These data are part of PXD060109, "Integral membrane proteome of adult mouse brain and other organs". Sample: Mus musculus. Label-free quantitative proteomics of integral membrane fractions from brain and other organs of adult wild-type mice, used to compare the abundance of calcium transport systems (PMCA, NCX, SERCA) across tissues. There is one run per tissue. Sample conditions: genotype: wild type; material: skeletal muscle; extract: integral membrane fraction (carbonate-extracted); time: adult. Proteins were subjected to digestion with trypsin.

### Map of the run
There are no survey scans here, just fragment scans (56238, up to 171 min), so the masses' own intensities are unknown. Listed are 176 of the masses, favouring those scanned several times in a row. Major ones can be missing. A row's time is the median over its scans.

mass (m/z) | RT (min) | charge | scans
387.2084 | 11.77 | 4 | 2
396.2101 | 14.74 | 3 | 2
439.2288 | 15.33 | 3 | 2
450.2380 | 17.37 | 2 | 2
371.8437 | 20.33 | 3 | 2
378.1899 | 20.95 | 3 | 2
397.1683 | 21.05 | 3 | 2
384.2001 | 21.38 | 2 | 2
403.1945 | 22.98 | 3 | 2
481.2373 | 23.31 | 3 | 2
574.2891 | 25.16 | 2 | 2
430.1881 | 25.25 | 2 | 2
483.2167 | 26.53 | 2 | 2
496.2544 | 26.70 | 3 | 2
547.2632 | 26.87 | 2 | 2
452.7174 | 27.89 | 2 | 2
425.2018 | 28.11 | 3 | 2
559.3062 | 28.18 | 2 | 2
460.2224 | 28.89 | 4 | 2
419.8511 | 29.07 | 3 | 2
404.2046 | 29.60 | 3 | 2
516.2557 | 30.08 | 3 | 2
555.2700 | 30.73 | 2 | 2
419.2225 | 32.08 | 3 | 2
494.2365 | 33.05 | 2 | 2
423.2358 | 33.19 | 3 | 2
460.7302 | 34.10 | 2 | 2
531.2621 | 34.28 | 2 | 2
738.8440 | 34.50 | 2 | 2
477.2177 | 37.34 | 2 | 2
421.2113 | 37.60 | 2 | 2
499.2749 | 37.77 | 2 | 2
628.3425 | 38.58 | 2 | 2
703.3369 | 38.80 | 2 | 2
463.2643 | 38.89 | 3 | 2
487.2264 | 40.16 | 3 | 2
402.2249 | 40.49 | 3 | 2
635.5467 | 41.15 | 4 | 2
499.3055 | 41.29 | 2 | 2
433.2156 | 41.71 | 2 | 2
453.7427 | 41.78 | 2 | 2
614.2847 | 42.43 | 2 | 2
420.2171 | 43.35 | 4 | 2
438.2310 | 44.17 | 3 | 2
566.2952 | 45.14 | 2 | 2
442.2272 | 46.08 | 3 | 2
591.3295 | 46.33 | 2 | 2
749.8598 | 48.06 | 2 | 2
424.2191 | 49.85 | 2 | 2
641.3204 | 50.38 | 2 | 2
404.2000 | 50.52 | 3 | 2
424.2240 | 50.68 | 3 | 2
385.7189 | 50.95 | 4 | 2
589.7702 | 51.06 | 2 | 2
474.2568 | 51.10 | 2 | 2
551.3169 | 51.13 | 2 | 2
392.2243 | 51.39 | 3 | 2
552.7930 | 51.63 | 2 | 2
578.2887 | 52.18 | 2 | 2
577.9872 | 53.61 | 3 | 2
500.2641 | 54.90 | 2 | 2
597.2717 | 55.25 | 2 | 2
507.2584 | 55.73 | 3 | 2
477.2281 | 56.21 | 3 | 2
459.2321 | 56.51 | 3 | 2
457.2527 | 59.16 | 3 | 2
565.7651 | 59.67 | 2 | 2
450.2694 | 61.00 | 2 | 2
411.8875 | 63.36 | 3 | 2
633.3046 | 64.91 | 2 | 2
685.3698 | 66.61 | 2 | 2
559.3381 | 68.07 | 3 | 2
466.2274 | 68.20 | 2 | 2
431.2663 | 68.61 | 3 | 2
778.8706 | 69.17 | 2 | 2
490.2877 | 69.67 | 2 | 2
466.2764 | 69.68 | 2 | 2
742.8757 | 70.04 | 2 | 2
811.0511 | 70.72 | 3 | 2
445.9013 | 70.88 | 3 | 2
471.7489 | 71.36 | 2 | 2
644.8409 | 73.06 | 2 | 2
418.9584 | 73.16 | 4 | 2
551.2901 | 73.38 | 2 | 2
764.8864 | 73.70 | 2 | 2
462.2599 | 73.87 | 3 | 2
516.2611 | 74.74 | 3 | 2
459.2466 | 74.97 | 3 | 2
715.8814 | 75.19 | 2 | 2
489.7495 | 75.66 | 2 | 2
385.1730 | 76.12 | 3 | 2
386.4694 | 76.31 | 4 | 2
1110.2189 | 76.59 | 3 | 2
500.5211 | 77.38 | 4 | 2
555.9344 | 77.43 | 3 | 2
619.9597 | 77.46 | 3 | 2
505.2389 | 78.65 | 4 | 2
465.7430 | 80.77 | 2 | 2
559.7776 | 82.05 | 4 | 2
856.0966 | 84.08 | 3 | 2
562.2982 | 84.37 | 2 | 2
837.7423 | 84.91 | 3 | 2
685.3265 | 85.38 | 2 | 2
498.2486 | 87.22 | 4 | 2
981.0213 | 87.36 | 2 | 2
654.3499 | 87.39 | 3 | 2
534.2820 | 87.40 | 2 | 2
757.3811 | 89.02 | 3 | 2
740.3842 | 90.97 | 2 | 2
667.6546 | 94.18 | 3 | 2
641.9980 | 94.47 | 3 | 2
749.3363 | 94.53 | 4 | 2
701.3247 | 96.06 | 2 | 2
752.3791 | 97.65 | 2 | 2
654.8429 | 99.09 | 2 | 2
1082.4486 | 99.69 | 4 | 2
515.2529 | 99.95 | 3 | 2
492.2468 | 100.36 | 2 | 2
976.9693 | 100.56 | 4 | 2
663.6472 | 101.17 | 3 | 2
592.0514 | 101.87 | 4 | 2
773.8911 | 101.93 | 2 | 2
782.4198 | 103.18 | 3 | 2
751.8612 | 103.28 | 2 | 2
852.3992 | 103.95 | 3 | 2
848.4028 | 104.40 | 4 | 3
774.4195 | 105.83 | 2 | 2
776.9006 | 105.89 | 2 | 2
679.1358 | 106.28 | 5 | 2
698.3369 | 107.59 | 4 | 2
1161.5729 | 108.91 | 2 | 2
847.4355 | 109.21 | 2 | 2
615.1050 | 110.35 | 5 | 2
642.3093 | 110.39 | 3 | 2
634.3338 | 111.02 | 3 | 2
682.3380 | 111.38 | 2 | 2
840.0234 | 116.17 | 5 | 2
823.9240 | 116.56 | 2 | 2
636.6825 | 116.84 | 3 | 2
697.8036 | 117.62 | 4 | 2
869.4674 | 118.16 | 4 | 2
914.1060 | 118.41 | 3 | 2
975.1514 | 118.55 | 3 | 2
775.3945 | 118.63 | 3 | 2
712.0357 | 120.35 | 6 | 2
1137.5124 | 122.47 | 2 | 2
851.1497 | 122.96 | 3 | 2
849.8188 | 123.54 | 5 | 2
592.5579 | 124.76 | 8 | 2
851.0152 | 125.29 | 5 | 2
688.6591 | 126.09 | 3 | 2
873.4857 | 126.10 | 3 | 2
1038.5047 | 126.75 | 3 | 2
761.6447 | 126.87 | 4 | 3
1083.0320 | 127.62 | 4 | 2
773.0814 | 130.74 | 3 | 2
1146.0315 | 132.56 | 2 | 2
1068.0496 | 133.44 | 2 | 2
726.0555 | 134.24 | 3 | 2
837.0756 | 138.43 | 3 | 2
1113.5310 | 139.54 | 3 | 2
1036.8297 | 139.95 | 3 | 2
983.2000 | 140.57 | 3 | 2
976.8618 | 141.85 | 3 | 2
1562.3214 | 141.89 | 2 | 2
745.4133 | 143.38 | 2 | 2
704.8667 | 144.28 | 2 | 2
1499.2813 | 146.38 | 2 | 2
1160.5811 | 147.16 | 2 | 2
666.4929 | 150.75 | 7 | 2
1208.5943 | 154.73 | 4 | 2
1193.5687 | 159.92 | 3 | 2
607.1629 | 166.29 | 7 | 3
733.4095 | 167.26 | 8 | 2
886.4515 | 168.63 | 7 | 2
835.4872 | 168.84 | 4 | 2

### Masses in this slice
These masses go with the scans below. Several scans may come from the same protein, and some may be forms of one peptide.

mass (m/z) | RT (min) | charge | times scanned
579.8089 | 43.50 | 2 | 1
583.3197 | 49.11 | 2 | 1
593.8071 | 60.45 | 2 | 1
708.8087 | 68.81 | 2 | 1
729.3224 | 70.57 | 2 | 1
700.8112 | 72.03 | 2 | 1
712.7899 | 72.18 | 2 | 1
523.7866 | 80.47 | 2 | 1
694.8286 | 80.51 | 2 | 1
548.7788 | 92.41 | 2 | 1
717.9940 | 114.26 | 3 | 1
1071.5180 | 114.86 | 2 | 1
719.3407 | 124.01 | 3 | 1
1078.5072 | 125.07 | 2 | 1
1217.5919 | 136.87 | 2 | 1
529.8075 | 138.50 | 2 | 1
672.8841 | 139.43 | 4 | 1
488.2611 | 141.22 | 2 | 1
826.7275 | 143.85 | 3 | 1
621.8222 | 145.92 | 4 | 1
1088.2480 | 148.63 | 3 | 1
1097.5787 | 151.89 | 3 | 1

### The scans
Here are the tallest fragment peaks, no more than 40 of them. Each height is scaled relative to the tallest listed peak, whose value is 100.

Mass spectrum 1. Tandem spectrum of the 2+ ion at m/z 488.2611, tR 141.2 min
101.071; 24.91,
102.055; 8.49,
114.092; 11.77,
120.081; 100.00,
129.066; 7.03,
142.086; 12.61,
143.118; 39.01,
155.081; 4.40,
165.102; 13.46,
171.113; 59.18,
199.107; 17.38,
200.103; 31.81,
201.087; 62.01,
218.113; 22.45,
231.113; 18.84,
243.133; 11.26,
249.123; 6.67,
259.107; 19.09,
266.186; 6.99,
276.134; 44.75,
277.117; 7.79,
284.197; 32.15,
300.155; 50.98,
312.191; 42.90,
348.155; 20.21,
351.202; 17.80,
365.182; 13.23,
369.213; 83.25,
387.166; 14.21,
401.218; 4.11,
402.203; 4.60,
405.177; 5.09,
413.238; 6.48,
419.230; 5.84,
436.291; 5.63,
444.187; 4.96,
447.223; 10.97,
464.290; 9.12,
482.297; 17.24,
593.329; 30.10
Possible sequences: {"(+27.99)-LGLGLEFQA": "high"}
Source protein: Non-selective voltage-gated ion channel VDAC1 (Vdac1, Q60932)
Explained peaks: 218.113 [y2] | 365.182 [y3] | 142.086 [b1] | 199.107 [b2] | 312.191 [b3] | 369.213 [b4] | 482.297 [b5] | 200.103 [y2-18] | 201.087 [y2-17] | 348.155 [y3-17] | 351.202 [b4-18] | 464.290 [b5-18] | 593.329 [b6-18] | 114.092 [a1] | 171.113 [a2] | 284.197 [a3] | 243.133 [internal LE] | 249.123 [internal EF-28] | 259.107 [internal EF-18] | 276.134 [internal FQ] | 277.117 [internal EF] | 300.155 [internal GLE] | 387.166 [internal EFQ-18] | 405.177 [internal EFQ] | 413.238 [internal LGLE] | 447.223 [internal GLEF] | 101.071 [immonium Q] | 102.055 [immonium E] | 120.081 [immonium F]

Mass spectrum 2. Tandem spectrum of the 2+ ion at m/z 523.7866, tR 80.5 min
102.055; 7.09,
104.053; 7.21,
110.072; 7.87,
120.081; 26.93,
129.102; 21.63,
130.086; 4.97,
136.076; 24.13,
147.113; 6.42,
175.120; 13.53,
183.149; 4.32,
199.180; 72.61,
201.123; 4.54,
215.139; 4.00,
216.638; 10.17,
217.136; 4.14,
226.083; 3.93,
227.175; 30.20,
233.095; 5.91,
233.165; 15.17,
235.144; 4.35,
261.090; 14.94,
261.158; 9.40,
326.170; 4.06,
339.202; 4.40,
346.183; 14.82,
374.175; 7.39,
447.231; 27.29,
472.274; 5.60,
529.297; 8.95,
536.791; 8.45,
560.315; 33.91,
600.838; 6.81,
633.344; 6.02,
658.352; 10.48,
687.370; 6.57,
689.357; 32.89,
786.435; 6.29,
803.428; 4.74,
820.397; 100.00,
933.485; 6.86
Possible sequences: {"LIMELTGGGR": "very high"}
Source protein: Myozenin-1 (Myoz1, Q9JK37)
Explained peaks: 175.120 [y1] | 346.183 [y4] | 447.231 [y5] | 560.315 [y6] | 689.357 [y7] | 820.397 [y8] | 933.485 [y9] | 227.175 [b2] | 199.180 [a2] | 215.139 [internal LT] | 233.095 [internal ME-28] | 261.090 [internal ME] | 374.175 [internal IME] | 102.055 [immonium E] | 104.053 [immonium M]

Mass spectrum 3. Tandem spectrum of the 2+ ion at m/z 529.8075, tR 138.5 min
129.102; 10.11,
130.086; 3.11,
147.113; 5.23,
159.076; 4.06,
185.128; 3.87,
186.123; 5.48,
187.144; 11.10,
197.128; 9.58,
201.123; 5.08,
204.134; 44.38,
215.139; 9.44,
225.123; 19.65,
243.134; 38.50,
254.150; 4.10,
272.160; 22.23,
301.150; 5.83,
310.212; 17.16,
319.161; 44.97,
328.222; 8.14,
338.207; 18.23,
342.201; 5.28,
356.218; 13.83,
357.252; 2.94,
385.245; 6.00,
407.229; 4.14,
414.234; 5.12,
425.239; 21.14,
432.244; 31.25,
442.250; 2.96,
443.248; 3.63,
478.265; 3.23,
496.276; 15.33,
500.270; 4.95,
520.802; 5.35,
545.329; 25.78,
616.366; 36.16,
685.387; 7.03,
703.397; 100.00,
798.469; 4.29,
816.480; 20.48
Possible sequences: {"(+27.99)-LTLSALLDGK": "high"}
Source protein: Non-selective voltage-gated ion channel VDAC1 (Vdac1, Q60932) (or a close relative)
Explained peaks: 147.113 [y1] | 204.134 [y2] | 319.161 [y3] | 432.244 [y4] | 545.329 [y5] | 616.366 [y6] | 703.397 [y7] | 816.480 [y8] | 243.134 [b2] | 356.218 [b3] | 443.248 [b4] | 129.102 [y1-18] | 130.086 [y1-17] | 186.123 [y2-18] | 301.150 [y3-18] | 414.234 [y4-18] | 685.387 [y7-18] | 798.469 [y8-18] | 225.123 [b2-18] | 338.207 [b3-18] | 425.239 [b4-18] | 496.276 [b5-18] | 215.139 [a2] | 328.222 [a3] | 520.802 [precursor-18(2+)] | 159.076 [internal SA] | 185.128 [internal AL] | 201.123 [internal LS] | 254.150 [internal LSA-18] | 272.160 [internal LSA] | 342.201 [internal LLD] | 385.245 [internal LSAL]

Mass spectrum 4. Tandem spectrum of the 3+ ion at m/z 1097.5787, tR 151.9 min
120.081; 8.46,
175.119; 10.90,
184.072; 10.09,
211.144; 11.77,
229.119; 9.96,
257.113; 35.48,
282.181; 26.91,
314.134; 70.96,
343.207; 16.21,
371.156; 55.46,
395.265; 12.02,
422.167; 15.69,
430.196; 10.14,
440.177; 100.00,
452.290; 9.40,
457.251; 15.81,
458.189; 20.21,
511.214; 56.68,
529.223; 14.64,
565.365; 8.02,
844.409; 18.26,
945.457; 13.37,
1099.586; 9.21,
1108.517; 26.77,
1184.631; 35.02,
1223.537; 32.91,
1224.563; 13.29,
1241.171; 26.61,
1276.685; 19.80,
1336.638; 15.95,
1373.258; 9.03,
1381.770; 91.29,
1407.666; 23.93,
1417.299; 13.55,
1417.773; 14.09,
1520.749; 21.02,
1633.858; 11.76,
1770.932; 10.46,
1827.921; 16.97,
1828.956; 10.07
Possible sequences: {"(+27.99)-DLGGSAPLAIGLSVALGHLLAIDYTGC(+57.02)GINPAR": "high"}
Source protein: Aquaporin-1 (Aqp1, Q02013)
Explained peaks: 175.119 [y1] | 343.207 [y3] | 457.251 [y4] | 844.409 [y8] | 945.457 [y9] | 1108.517 [y10] | 1223.537 [y11] | 1336.638 [y12] | 1407.666 [y13] | 1520.749 [y14] | 1633.858 [y15] | 1827.921 [y17] | 1099.586 [y21(2+)] | 1184.631 [y23(2+)] | 1241.171 [y24(2+)] | 1276.685 [y25(2+)] | 1381.770 [y27(2+)] | 257.113 [b2] | 314.134 [b3] | 371.156 [b4] | 458.189 [b5] | 529.223 [b6] | 1373.258 [y27-17(2+)] | 440.177 [b5-18] | 511.214 [b6-18] | 229.119 [a2] | 430.196 [a5] | 211.144 [internal PL] | 282.181 [internal APL] | 395.265 [internal PLAI] | 452.290 [internal PLAIG]

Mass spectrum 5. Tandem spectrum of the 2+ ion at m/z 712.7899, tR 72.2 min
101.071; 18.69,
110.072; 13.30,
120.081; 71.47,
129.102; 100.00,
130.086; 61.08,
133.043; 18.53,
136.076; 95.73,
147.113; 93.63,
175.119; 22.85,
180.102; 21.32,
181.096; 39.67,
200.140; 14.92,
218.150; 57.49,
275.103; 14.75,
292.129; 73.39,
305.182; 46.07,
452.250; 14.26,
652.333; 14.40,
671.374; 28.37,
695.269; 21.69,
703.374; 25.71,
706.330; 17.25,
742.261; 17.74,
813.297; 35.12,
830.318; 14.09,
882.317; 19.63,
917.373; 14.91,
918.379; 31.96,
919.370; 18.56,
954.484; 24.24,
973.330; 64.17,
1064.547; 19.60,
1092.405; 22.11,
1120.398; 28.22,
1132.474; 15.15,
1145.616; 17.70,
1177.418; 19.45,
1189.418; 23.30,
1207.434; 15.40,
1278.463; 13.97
Possible sequences: {"YQVDPDAC(+57.02)FSAK with an aluminium ion in place of three protons (+23.958 Da) (unlocalised)": "high"}
Source protein: Non-selective voltage-gated ion channel VDAC1 (Vdac1, Q60932)
Explained peaks: 147.113 [y1] | 218.150 [y2] | 305.182 [y3] | 452.250 [y4] | 292.129 [b2] | 742.261 [b6] | 813.297 [b7] | 973.330 [b8] | 1120.398 [b9] | 1207.434 [b10] | 1278.463 [b11] | 129.102 [y1-18] | 130.086 [y1-17] | 200.140 [y2-18] | 275.103 [b2-17] | 1189.418 [b10-18] | 1092.405 [a9] | 101.071 [immonium Q] | 120.081 [immonium F] | 133.043 [immonium C(cam)] | 136.076 [immonium Y]

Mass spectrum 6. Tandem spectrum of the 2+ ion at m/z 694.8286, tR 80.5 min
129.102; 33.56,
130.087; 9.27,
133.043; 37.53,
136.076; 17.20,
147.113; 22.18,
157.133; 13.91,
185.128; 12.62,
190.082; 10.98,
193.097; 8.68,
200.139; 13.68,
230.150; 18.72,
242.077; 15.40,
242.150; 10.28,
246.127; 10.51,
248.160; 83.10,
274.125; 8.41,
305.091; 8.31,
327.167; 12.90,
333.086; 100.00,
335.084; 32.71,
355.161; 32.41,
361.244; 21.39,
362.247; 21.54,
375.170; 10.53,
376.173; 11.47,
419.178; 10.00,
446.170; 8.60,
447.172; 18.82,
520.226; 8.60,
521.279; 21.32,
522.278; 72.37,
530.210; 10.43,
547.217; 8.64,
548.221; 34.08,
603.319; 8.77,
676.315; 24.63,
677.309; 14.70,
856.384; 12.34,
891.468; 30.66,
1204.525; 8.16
Possible sequences: {"LAGYQMNFETSK": "moderate"}
Source protein: Non-selective voltage-gated ion channel VDAC1 (Vdac1, Q60932), if the peptide is right
Explained peaks: 147.113 [y1] | 856.384 [y7] | 1204.525 [y10] | 185.128 [b2] | 242.150 [b3] | 129.102 [y1-18] | 130.087 [y1-17] | 157.133 [a2] | 136.076 [immonium Y]

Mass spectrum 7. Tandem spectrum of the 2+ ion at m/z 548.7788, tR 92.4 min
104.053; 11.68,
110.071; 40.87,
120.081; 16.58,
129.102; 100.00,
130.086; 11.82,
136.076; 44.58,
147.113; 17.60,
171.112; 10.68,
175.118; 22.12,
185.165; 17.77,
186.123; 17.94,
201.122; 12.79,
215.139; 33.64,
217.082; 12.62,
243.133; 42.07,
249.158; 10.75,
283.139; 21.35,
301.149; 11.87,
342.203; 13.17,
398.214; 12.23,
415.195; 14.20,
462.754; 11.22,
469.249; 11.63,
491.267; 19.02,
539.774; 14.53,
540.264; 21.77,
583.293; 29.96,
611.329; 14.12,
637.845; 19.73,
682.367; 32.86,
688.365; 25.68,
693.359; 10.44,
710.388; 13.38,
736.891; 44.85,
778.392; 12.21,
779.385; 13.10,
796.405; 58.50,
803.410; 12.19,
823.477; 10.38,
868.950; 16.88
Possible sequences: {"DGKNVNAGGHK": "very high"}
Source protein: Non-selective voltage-gated ion channel VDAC1 (Vdac1, Q60932)
Explained peaks: 147.113 [y1] | 398.214 [y4] | 469.249 [y5] | 583.293 [y6] | 682.367 [y7] | 796.405 [y8] | 462.754 [y9(2+)] | 491.267 [y10(2+)] | 301.149 [b3] | 415.195 [b4] | 129.102 [y1-18] | 130.086 [y1-17] | 779.385 [y8-17] | 283.139 [b3-18] | 539.774 [precursor-18(2+)] | 540.264 [precursor-17(2+)] | 110.071 [immonium H]

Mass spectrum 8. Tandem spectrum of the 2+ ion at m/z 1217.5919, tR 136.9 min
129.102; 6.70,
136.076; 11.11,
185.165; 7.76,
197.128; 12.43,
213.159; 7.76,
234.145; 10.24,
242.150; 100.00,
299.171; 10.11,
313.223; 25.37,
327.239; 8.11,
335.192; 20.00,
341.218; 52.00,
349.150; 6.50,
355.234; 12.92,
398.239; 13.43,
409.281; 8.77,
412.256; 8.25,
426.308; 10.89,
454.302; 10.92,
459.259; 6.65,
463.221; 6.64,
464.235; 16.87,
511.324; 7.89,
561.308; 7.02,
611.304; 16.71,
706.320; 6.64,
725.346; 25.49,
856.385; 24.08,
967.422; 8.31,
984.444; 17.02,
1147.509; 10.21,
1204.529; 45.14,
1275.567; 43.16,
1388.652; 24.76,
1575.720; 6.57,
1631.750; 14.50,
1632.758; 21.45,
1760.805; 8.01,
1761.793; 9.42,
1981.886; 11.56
Possible sequences: {"GALVLGYEGWLAGYQMNFETSK": "very high"}
Source protein: Non-selective voltage-gated ion channel VDAC1 (Vdac1, Q60932)
Explained peaks: 234.145 [y2] | 335.192 [y3] | 464.235 [y4] | 611.304 [y5] | 725.346 [y6] | 856.385 [y7] | 984.444 [y8] | 1147.509 [y9] | 1204.529 [y10] | 1275.567 [y11] | 1388.652 [y12] | 1631.750 [y14] | 1760.805 [y15] | 242.150 [b3] | 341.218 [b4] | 454.302 [b5] | 511.324 [b6] | 129.102 [y1-18] | 967.422 [y8-17] | 313.223 [a4] | 426.308 [a5] | 185.165 [internal LV-28] | 213.159 [internal LV] | 349.150 [internal GYQ] | 463.221 [internal LGYE] | 136.076 [immonium Y] | 1632.758 [y14 isotope] | 1761.793 [y15 isotope]

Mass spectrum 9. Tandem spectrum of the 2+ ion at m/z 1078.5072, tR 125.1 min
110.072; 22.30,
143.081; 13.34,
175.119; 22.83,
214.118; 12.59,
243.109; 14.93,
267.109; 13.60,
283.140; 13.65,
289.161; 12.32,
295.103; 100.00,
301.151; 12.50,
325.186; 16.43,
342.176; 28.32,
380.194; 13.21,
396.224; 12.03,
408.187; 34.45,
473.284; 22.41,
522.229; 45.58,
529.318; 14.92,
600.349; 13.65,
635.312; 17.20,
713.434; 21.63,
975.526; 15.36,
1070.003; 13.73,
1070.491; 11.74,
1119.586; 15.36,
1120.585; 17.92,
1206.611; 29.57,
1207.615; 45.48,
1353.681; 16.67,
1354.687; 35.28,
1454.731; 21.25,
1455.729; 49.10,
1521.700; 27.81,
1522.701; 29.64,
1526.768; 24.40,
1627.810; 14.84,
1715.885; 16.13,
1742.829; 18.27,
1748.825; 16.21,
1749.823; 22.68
Possible sequences: {"(+27.99)-EHINLGC(+57.02)DVDFDIAGPSIR": "high"}
Source protein: Non-selective voltage-gated ion channel VDAC1 (Vdac1, Q60932)
Explained peaks: 175.119 [y1] | 600.349 [y6] | 713.434 [y7] | 975.526 [y9] | 1521.700 [y14] | 1748.825 [y16] | 295.103 [b2] | 408.187 [b3] | 522.229 [b4] | 635.312 [b5] | 267.109 [a2] | 380.194 [a3] | 1070.003 [precursor-17(2+)] | 110.072 [immonium H] | 1522.701 [y14 isotope] | 1749.823 [y16 isotope]

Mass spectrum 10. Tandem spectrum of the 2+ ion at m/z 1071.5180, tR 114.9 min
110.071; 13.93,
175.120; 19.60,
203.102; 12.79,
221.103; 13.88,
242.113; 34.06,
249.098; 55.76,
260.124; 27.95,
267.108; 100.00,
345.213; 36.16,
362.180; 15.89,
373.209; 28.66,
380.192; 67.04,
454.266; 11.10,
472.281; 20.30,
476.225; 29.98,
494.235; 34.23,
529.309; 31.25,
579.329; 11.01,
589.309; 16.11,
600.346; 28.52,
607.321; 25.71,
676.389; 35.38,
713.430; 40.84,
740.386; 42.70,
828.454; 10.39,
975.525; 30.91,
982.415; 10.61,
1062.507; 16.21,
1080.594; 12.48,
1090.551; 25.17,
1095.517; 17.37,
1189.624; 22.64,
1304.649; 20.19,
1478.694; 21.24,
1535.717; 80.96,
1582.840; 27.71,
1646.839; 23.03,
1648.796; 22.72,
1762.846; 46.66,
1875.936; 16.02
Compared with scan 9, the neutral mass is about 13.98 Da lighter. Recurring here: scan 9's y1, y6, y7 and y9.
Possible sequences: {"EHINLGC(+71.04)DVDFDIAGPSIR": "high"}
Source protein: Non-selective voltage-gated ion channel VDAC1 (Vdac1, Q60932)
Explained peaks: 175.120 [y1] | 529.309 [y5] | 600.346 [y6] | 713.430 [y7] | 828.454 [y8] | 975.525 [y9] | 1090.551 [y10] | 1189.624 [y11] | 1304.649 [y12] | 1478.694 [y13] | 1535.717 [y14] | 1648.796 [y15] | 1762.846 [y16] | 1875.936 [y17] | 267.108 [b2] | 380.192 [b3] | 494.235 [b4] | 607.321 [b5] | 249.098 [b2-18] | 362.180 [b3-18] | 476.225 [b4-18] | 589.309 [b5-18] | 579.329 [a5] | 1062.507 [precursor-18(2+)] | 242.113 [internal GPS] | 110.071 [immonium H]

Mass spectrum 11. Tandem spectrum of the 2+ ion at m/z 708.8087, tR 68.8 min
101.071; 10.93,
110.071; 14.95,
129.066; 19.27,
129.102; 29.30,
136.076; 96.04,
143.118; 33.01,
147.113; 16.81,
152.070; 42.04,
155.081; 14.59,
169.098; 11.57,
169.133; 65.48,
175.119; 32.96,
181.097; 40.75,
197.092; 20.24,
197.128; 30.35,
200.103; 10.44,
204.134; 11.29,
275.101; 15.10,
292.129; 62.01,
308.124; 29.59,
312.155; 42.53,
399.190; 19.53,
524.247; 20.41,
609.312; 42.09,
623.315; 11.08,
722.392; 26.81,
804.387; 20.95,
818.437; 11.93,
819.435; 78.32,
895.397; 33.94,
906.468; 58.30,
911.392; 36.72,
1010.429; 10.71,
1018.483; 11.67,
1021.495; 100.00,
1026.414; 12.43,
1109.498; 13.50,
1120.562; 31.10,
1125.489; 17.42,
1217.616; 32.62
Possible sequences: {"YQVDP(+15.99)DAC(+57.02)FSAK": "very low"}
Source protein: Non-selective voltage-gated ion channel VDAC1 (Vdac1, Q60932), if the peptide is right
Explained peaks: 147.113 [y1] | 911.392 [y8] | 1026.414 [y9] | 1125.489 [y10] | 292.129 [b2] | 129.102 [y1-18] | 275.101 [b2-17] | 101.071 [immonium Q] | 136.076 [immonium Y]

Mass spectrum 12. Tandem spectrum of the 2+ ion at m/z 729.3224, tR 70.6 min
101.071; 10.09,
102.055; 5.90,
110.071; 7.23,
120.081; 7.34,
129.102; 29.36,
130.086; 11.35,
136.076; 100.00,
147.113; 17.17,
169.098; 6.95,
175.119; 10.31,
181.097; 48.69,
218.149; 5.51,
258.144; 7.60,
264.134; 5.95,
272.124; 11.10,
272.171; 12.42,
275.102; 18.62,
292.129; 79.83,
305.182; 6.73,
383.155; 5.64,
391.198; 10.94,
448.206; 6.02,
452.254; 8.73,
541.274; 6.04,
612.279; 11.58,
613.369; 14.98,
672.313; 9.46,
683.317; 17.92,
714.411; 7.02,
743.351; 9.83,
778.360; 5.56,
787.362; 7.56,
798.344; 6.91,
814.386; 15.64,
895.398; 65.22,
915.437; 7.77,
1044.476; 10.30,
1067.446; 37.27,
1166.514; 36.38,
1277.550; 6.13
Compared with scan 5, this peptide measures about 33.07 Da heavier. Recurring here: that scan's b2, y1, y2, y3 and y4.
Possible sequences: {"YQVD(+57.02)PDAC(+57.02)FSAK": "high"}
Source protein: Non-selective voltage-gated ion channel VDAC1 (Vdac1, Q60932)
Explained peaks: 147.113 [y1] | 218.149 [y2] | 305.182 [y3] | 452.254 [y4] | 612.279 [y5] | 683.317 [y6] | 798.344 [y7] | 895.398 [y8] | 448.206 [y8(2+)] | 1067.446 [y9] | 1166.514 [y10] | 292.129 [b2] | 391.198 [b3] | 129.102 [y1-18] | 130.086 [y1-17] | 1277.550 [y11-17] | 275.102 [b2-17] | 264.134 [a2] | 272.124 [internal VD(+57.02)] | 101.071 [immonium Q] | 120.081 [immonium F] | 136.076 [immonium Y]

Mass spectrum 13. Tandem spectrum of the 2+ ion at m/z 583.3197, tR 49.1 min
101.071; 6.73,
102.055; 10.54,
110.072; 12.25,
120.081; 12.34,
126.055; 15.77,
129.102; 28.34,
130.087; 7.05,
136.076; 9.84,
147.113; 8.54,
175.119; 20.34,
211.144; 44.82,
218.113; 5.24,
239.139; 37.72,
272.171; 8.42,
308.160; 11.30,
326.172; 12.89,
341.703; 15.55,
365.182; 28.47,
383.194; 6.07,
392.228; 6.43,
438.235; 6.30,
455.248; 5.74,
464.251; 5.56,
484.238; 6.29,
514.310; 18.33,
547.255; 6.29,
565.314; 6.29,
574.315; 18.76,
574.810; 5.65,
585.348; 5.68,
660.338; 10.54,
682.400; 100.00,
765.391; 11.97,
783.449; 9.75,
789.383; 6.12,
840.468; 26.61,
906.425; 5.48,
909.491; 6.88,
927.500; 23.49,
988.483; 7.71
Possible sequences: {"(+27.99)-PLSGTPAPNKR": "high"}
Source protein: Myozenin-1 (Myoz1, Q9JK37)
Explained peaks: 175.119 [y1] | 514.310 [y4] | 585.348 [y5] | 682.400 [y6] | 341.703 [y6(2+)] | 783.449 [y7] | 392.228 [y7(2+)] | 840.468 [y8] | 927.500 [y9] | 464.251 [y9(2+)] | 126.055 [b1] | 239.139 [b2] | 326.172 [b3] | 383.194 [b4] | 484.238 [b5] | 909.491 [y9-18] | 455.248 [y9-18(2+)] | 308.160 [b3-18] | 365.182 [b4-18] | 211.144 [a2] | 574.315 [precursor-18(2+)] | 574.810 [precursor-17(2+)]

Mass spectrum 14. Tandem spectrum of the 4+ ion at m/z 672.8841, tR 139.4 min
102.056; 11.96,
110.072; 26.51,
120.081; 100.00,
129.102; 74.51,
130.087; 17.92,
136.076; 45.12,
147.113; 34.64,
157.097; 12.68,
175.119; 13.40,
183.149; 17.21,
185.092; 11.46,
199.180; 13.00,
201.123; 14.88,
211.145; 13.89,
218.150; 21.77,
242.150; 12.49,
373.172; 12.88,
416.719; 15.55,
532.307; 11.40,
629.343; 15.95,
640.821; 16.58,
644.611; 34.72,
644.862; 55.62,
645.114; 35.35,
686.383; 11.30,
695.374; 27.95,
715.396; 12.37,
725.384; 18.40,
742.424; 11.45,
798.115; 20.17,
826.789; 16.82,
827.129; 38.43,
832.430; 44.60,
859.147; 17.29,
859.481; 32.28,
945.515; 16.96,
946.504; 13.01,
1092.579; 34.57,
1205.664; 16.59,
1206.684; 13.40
Possible sequences: {"IPSGLQELKYLQIIFLHYNSIAK": "very high"}
Source protein: Asporin (Aspn, Q99MQ4)
Explained peaks: 147.113 [y1] | 218.150 [y2] | 532.307 [y5] | 695.374 [y6] | 832.430 [y7] | 416.719 [y7(2+)] | 945.515 [y8] | 1092.579 [y9] | 1205.664 [y10] | 826.789 [y21(3+)] | 859.147 [y22(3+)] | 644.611 [y22(4+)] | 211.145 [b2] | 725.384 [b7] | 742.424 [b13(2+)] | 129.102 [y1-18] | 130.087 [y1-17] | 201.123 [y2-17] | 715.396 [y12-17(2+)] | 183.149 [a2] | 157.097 [internal PS-28] | 185.092 [internal PS] | 242.150 [internal LQ] | 102.056 [immonium E] | 110.072 [immonium H] | 120.081 [immonium F] | 136.076 [immonium Y] | 644.862 [y22(4+) isotope] | 645.114 [y22(4+) 2nd isotope] | 827.129 [y21(3+) isotope] | 859.481 [y22(3+) isotope]

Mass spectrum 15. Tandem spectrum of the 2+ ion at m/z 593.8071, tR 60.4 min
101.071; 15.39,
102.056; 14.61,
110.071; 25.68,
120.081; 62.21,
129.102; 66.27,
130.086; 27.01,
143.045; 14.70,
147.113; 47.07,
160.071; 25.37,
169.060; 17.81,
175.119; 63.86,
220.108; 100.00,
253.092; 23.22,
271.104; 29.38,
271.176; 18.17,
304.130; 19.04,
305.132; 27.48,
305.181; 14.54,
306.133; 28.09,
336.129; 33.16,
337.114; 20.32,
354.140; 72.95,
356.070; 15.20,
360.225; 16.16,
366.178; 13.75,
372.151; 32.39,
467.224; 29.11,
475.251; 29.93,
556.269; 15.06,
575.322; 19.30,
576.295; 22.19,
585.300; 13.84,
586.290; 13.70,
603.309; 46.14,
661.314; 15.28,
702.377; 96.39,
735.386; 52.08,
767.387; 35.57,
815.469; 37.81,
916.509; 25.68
Possible sequences: {"(+27.99)-NQTLVQDNVK": "high"}
Source protein: Aquaporin-1 (Aqp1, Q02013)
Explained peaks: 147.113 [y1] | 360.225 [y3] | 475.251 [y4] | 603.309 [y5] | 702.377 [y6] | 916.509 [y8] | 143.045 [b1] | 271.104 [b2] | 372.151 [b3] | 129.102 [y1-18] | 130.086 [y1-17] | 253.092 [b2-18] | 354.140 [b3-18] | 467.224 [b4-18] | 101.071 [immonium Q]

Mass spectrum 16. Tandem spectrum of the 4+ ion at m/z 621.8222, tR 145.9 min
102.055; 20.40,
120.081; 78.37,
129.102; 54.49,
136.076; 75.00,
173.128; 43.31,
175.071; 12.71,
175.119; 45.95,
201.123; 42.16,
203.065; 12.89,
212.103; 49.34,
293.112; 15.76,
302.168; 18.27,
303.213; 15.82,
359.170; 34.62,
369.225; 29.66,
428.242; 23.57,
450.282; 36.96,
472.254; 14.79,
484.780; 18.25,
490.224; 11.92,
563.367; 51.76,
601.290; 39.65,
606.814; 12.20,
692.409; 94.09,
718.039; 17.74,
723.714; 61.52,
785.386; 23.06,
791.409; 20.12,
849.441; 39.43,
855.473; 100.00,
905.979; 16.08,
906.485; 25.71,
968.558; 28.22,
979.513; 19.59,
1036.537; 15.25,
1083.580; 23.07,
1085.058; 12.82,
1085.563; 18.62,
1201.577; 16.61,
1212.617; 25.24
Possible sequences: {"ISDPNFIKDLEEDLYELFKR": "very high"}
Source protein: Phosphatidylinositol 4-kinase type 2-alpha (Pi4k2a, Q2TBE6)
Explained peaks: 175.119 [y1] | 303.213 [y2] | 450.282 [y3] | 563.367 [y4] | 692.409 [y5] | 855.473 [y6] | 428.242 [y6(2+)] | 968.558 [y7] | 484.780 [y7(2+)] | 1083.580 [y8] | 1212.617 [y9] | 606.814 [y9(2+)] | 785.386 [y12(2+)] | 849.441 [y13(2+)] | 905.979 [y14(2+)] | 979.513 [y15(2+)] | 1036.537 [y16(2+)] | 1085.058 [y17(2+)] | 723.714 [y17(3+)] | 201.123 [b2] | 173.128 [a2] | 175.071 [internal SD-28] | 203.065 [internal SD] | 212.103 [internal PN] | 293.112 [internal YE] | 359.170 [internal PNF] | 472.254 [internal PNFI] | 102.055 [immonium E] | 120.081 [immonium F] | 136.076 [immonium Y] | 906.485 [y14(2+) isotope] | 1085.563 [y17(2+) isotope]

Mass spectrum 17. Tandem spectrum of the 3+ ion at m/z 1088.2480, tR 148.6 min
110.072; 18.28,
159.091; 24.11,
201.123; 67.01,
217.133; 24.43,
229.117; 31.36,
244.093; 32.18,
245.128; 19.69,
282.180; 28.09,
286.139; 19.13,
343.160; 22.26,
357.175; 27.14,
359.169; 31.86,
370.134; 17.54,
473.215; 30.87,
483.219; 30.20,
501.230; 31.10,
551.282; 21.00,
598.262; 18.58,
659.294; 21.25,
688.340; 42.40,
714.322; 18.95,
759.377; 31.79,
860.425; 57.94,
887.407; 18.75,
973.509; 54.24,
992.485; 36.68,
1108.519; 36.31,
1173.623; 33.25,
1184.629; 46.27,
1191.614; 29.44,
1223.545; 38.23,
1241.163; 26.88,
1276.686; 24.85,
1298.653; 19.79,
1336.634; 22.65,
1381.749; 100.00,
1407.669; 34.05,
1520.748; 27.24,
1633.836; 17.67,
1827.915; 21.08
Relative to scan 4, the neutral mass is about 27.99 Da lighter. Recurring here: that scan's y13, y14, y15, y17, y23(2+), y24(2+), y25(2+) and y27(2+). Moved by the same mass: scan 4's b2 to 229.117, b3 to 286.139, b4 to 343.160, b6 to 501.230.
Possible sequences: {"DLGGSAPLAIGLSVALGHLLAIDYTGC(+57.02)GINPAR": "high"}
Source protein: Aquaporin-1 (Aqp1, Q02013)
Explained peaks: 1108.519 [y10] | 1223.545 [y11] | 1336.634 [y12] | 1407.669 [y13] | 1520.748 [y14] | 1633.836 [y15] | 1827.915 [y17] | 1184.629 [y23(2+)] | 1241.163 [y24(2+)] | 1276.686 [y25(2+)] | 1381.749 [y27(2+)] | 229.117 [b2] | 286.139 [b3] | 343.160 [b4] | 501.230 [b6] | 483.219 [b6-18] | 201.123 [a2] | 282.180 [internal APL] | 110.072 [immonium H]
Apparently also in the isolation window: AAPFNNWLDGAIEDLQDVWLVHSVEETQSLLTAHEQFK, 4+, precursor 1088.54. Ions: 551.282 [y4] | 688.340 [y5] | 759.377 [y6] | 860.425 [y7] | 973.509 [y8] | 1173.623 [y10]

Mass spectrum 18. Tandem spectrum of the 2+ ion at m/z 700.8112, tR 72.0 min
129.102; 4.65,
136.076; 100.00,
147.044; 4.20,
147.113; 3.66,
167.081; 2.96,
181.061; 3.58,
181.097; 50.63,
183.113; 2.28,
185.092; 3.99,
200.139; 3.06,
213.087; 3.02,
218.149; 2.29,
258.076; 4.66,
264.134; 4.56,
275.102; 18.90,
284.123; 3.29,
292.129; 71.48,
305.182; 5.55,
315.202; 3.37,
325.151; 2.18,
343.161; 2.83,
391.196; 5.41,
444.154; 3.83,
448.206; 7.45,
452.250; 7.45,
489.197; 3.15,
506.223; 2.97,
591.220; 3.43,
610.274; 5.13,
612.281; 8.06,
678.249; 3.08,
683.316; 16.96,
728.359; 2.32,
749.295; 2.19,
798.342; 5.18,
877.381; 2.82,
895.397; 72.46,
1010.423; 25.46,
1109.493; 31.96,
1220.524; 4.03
Relative to scan 12, this peptide measures about 57.02 Da lighter. The peaks in common include that scan's y2, y3, y4, y5, y6, y7, y8 and y8(2+). Shifted by that mass: that scan's y9 to 1010.423, y10 to 1109.493.
Possible sequences: {"YQVDPDAC(+57.02)FSAK": "very high"}
Source protein: Non-selective voltage-gated ion channel VDAC1 (Vdac1, Q60932)
Explained peaks: 147.113 [y1] | 218.149 [y2] | 305.182 [y3] | 452.250 [y4] | 612.281 [y5] | 683.316 [y6] | 798.342 [y7] | 895.397 [y8] | 448.206 [y8(2+)] | 1010.423 [y9] | 1109.493 [y10] | 292.129 [b2] | 391.196 [b3] | 506.223 [b4] | 129.102 [y1-18] | 200.139 [y2-18] | 877.381 [y8-18] | 1220.524 [y11-17] | 610.274 [y11-18(2+)] | 275.102 [b2-17] | 489.197 [b4-17] | 264.134 [a2] | 185.092 [internal DP-28] | 213.087 [internal DP] | 284.123 [internal PDA] | 343.161 [internal QVD] | 444.154 [internal PDAC(+57.02)] | 591.220 [internal PDAC(+57.02)F] | 678.249 [internal PDAC(+57.02)FS] | 136.076 [immonium Y]

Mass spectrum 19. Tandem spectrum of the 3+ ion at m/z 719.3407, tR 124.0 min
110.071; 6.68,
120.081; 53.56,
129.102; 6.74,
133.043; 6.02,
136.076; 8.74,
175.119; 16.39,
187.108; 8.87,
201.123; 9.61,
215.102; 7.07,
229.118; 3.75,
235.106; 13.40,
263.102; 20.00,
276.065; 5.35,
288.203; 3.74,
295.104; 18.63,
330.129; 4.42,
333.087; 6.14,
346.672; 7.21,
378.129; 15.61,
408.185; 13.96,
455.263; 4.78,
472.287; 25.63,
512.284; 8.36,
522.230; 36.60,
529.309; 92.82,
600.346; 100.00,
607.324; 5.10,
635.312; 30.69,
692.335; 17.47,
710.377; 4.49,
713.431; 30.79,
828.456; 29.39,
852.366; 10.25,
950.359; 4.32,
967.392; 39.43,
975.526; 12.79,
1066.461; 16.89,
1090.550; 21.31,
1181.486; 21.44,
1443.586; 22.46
Same neutral mass as scan 9, at another charge. Shared peaks include scan 9's b2, b3, b4, b5, y1, y6, y7 and y9.
Possible sequences: {"(+27.99)-EHINLGC(+57.02)DVDFDIAGPSIR": "high"}
Source protein: Non-selective voltage-gated ion channel VDAC1 (Vdac1, Q60932)
Explained peaks: 175.119 [y1] | 288.203 [y2] | 472.287 [y4] | 529.309 [y5] | 600.346 [y6] | 713.431 [y7] | 828.456 [y8] | 975.526 [y9] | 1090.550 [y10] | 295.104 [b2] | 408.185 [b3] | 522.230 [b4] | 635.312 [b5] | 692.335 [b6] | 346.672 [b6(2+)] | 852.366 [b7] | 967.392 [b8] | 1066.461 [b9] | 1181.486 [b10] | 1443.586 [b12] | 455.263 [y4-17] | 512.284 [y5-17] | 950.359 [b8-17] | 187.108 [internal DV-28] | 201.123 [internal SI] | 215.102 [internal DV] | 229.118 [internal DI] | 235.106 [internal DF-28] | 263.102 [internal DF] | 276.065 [internal C(+57.02)D] | 330.129 [internal DVD] | 333.087 [internal GC(+57.02)D] | 378.129 [internal DFD] | 110.071 [immonium H] | 120.081 [immonium F] | 133.043 [immonium C(cam)]

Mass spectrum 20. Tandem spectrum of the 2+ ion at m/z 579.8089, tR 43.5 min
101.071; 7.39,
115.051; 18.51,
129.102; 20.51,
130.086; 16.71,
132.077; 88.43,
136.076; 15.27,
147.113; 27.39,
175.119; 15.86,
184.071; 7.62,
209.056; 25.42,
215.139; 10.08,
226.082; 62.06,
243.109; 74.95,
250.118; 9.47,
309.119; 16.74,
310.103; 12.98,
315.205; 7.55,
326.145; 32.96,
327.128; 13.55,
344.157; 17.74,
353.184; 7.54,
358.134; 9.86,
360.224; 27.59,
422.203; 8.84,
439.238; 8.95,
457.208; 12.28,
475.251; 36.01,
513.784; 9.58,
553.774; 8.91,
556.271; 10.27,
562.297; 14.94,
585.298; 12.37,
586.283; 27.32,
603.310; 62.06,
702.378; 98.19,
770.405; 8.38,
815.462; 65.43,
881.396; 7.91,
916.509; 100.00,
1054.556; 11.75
Against scan 15, this peptide measures about 28.00 Da lighter. Recurring here: scan 15's y1, y3, y4, y5, y6 and y8. Shifted by that mass: that scan's b2 to 243.109, b3 to 344.157.
Possible sequences: {"NQTLVQDNVK": "very high"}
Source protein: Aquaporin-1 (Aqp1, Q02013)
Explained peaks: 147.113 [y1] | 360.224 [y3] | 475.251 [y4] | 603.310 [y5] | 702.378 [y6] | 815.462 [y7] | 916.509 [y8] | 243.109 [b2] | 344.157 [b3] | 129.102 [y1-18] | 130.086 [y1-17] | 585.298 [y5-18] | 586.283 [y5-17] | 513.784 [y9-18(2+)] | 226.082 [b2-17] | 326.145 [b3-18] | 327.128 [b3-17] | 215.139 [internal TL] | 358.134 [internal QDN] | 101.071 [immonium Q]

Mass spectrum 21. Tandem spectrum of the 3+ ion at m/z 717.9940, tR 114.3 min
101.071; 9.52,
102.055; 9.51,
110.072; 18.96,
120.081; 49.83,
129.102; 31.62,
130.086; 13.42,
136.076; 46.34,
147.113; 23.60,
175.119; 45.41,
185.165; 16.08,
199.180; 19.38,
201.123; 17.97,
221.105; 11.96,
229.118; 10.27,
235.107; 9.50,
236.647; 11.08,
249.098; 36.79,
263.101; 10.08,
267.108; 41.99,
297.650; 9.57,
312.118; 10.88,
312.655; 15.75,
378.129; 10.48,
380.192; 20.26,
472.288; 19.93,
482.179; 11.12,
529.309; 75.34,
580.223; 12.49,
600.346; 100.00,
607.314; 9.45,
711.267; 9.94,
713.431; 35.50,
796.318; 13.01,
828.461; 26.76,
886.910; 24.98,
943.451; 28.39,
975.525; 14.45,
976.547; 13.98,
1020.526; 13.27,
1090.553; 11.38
Relative to scan 9, the neutral mass is about 4.04 Da lighter. The peaks in common include that scan's y1, y6, y7 and y9.
Possible sequences: {"EHINLGC(+57.02)DVDFDIAGPSIR + an aluminium ion in place of three protons (+23.958 Da) (site open)": "high"}
Source protein: Non-selective voltage-gated ion channel VDAC1 (Vdac1, Q60932)
Explained peaks: 175.119 [y1] | 472.288 [y4] | 236.647 [y4(2+)] | 529.309 [y5] | 600.346 [y6] | 713.431 [y7] | 828.461 [y8] | 975.525 [y9] | 1090.553 [y10] | 267.108 [b2] | 380.192 [b3] | 607.314 [b5] | 482.179 [b8(2+)] | 249.098 [b2-18] | 580.223 [b10-18(2+)] | 711.267 [b12-18(2+)] | 102.055 [a1] | 201.123 [internal SI] | 229.118 [internal DI] | 235.107 [internal DF-28] | 263.101 [internal DF] | 378.129 [internal DFD] | 110.072 [immonium H] | 120.081 [immonium F]

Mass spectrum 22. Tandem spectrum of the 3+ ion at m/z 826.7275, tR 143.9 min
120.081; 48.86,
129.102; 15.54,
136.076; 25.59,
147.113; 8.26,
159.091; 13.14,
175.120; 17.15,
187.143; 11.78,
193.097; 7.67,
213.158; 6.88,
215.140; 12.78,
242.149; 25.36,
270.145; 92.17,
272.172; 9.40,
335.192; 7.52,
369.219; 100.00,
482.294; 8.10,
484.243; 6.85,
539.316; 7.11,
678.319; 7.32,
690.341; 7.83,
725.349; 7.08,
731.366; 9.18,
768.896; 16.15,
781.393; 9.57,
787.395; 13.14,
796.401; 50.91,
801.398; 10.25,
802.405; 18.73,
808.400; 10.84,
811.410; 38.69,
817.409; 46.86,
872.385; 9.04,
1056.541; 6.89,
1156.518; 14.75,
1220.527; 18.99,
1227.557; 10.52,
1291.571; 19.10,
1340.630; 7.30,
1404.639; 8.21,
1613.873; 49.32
Possible sequences: {"(+27.99)-GALVLGYEGWLAGYQM(+15.99)NFETSK": "high"}
Source protein: Non-selective voltage-gated ion channel VDAC1 (Vdac1, Q60932)
Explained peaks: 147.113 [y1] | 335.192 [y3] | 725.349 [y6] | 872.385 [y7] | 1220.527 [y10] | 1291.571 [y11] | 1404.639 [y12] | 270.145 [b3] | 369.219 [b4] | 482.294 [b5] | 539.316 [b6] | 129.102 [y1-18] | 1156.518 [y10-64] | 1227.557 [y11-64] | 242.149 [a3] | 213.158 [internal LV] | 120.081 [immonium F] | 136.076 [immonium Y] | 159.091 [immonium W]

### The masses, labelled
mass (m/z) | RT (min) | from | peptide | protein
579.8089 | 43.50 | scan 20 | NQTLVQDNVK | Aqp1
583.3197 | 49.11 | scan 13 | (+27.99)-PLSGTPAPNKR | Myoz1
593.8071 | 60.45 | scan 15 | (+27.99)-NQTLVQDNVK | Aqp1
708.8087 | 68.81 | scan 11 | YQVDP(+15.99)DAC(+57.02)FSAK (only a guess) | Vdac1, if the peptide is right
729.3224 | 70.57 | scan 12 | YQVD(+57.02)PDAC(+57.02)FSAK | Vdac1
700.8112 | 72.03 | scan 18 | YQVDPDAC(+57.02)FSAK | Vdac1
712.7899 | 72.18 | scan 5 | YQVDPDAC(+57.02)FSAK with an aluminium ion in place of three protons (+23.958 Da) (unlocalised) | Vdac1
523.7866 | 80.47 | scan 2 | LIMELTGGGR | Myoz1
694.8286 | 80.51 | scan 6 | LAGYQMNFETSK (uncertain) | Vdac1, if the peptide is right
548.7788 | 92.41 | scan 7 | DGKNVNAGGHK | Vdac1
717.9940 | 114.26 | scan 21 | EHINLGC(+57.02)DVDFDIAGPSIR, carrying an aluminium ion in place of three protons (+23.958 Da) at an undetermined site | Vdac1
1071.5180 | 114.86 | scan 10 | EHINLGC(+71.04)DVDFDIAGPSIR | Vdac1
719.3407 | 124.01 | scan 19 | (+27.99)-EHINLGC(+57.02)DVDFDIAGPSIR | Vdac1
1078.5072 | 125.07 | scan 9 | (+27.99)-EHINLGC(+57.02)DVDFDIAGPSIR | Vdac1
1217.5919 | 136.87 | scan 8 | GALVLGYEGWLAGYQMNFETSK | Vdac1
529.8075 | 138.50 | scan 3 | (+27.99)-LTLSALLDGK | Vdac1 (or a close relative)
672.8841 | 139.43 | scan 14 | IPSGLQELKYLQIIFLHYNSIAK | Aspn
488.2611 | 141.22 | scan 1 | (+27.99)-LGLGLEFQA | Vdac1
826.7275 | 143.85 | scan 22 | (+27.99)-GALVLGYEGWLAGYQM(+15.99)NFETSK | Vdac1
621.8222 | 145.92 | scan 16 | ISDPNFIKDLEEDLYELFKR | Pi4k2a
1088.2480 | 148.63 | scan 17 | DLGGSAPLAIGLSVALGHLLAIDYTGC(+57.02)GINPAR | Aqp1
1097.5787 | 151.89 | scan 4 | (+27.99)-DLGGSAPLAIGLSVALGHLLAIDYTGC(+57.02)GINPAR | Aqp1

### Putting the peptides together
- Scans 1, 3, 5, 7, 8, 9, 10, 12, 18, 19, 21 and 22: 6 peptides of Non-selective voltage-gated ion channel VDAC1 (Vdac1, Q60932). These scans cover residues 134-174, 238-249 and 270-296 of its 296 residues. 1 of the peptides could also come from a close relative. Scans 6 and 11 may belong here too.
- Scans 2 and 13: 2 peptides of Myozenin-1 (Myoz1, Q9JK37). These scans cover residues 2-12 and 18-27 of its 296 residues.
- Scans 4, 15, 17 and 20: 2 peptides of Aquaporin-1 (Aqp1, Q02013). These scans cover residues 42-51 and 163-195 of its 269 residues.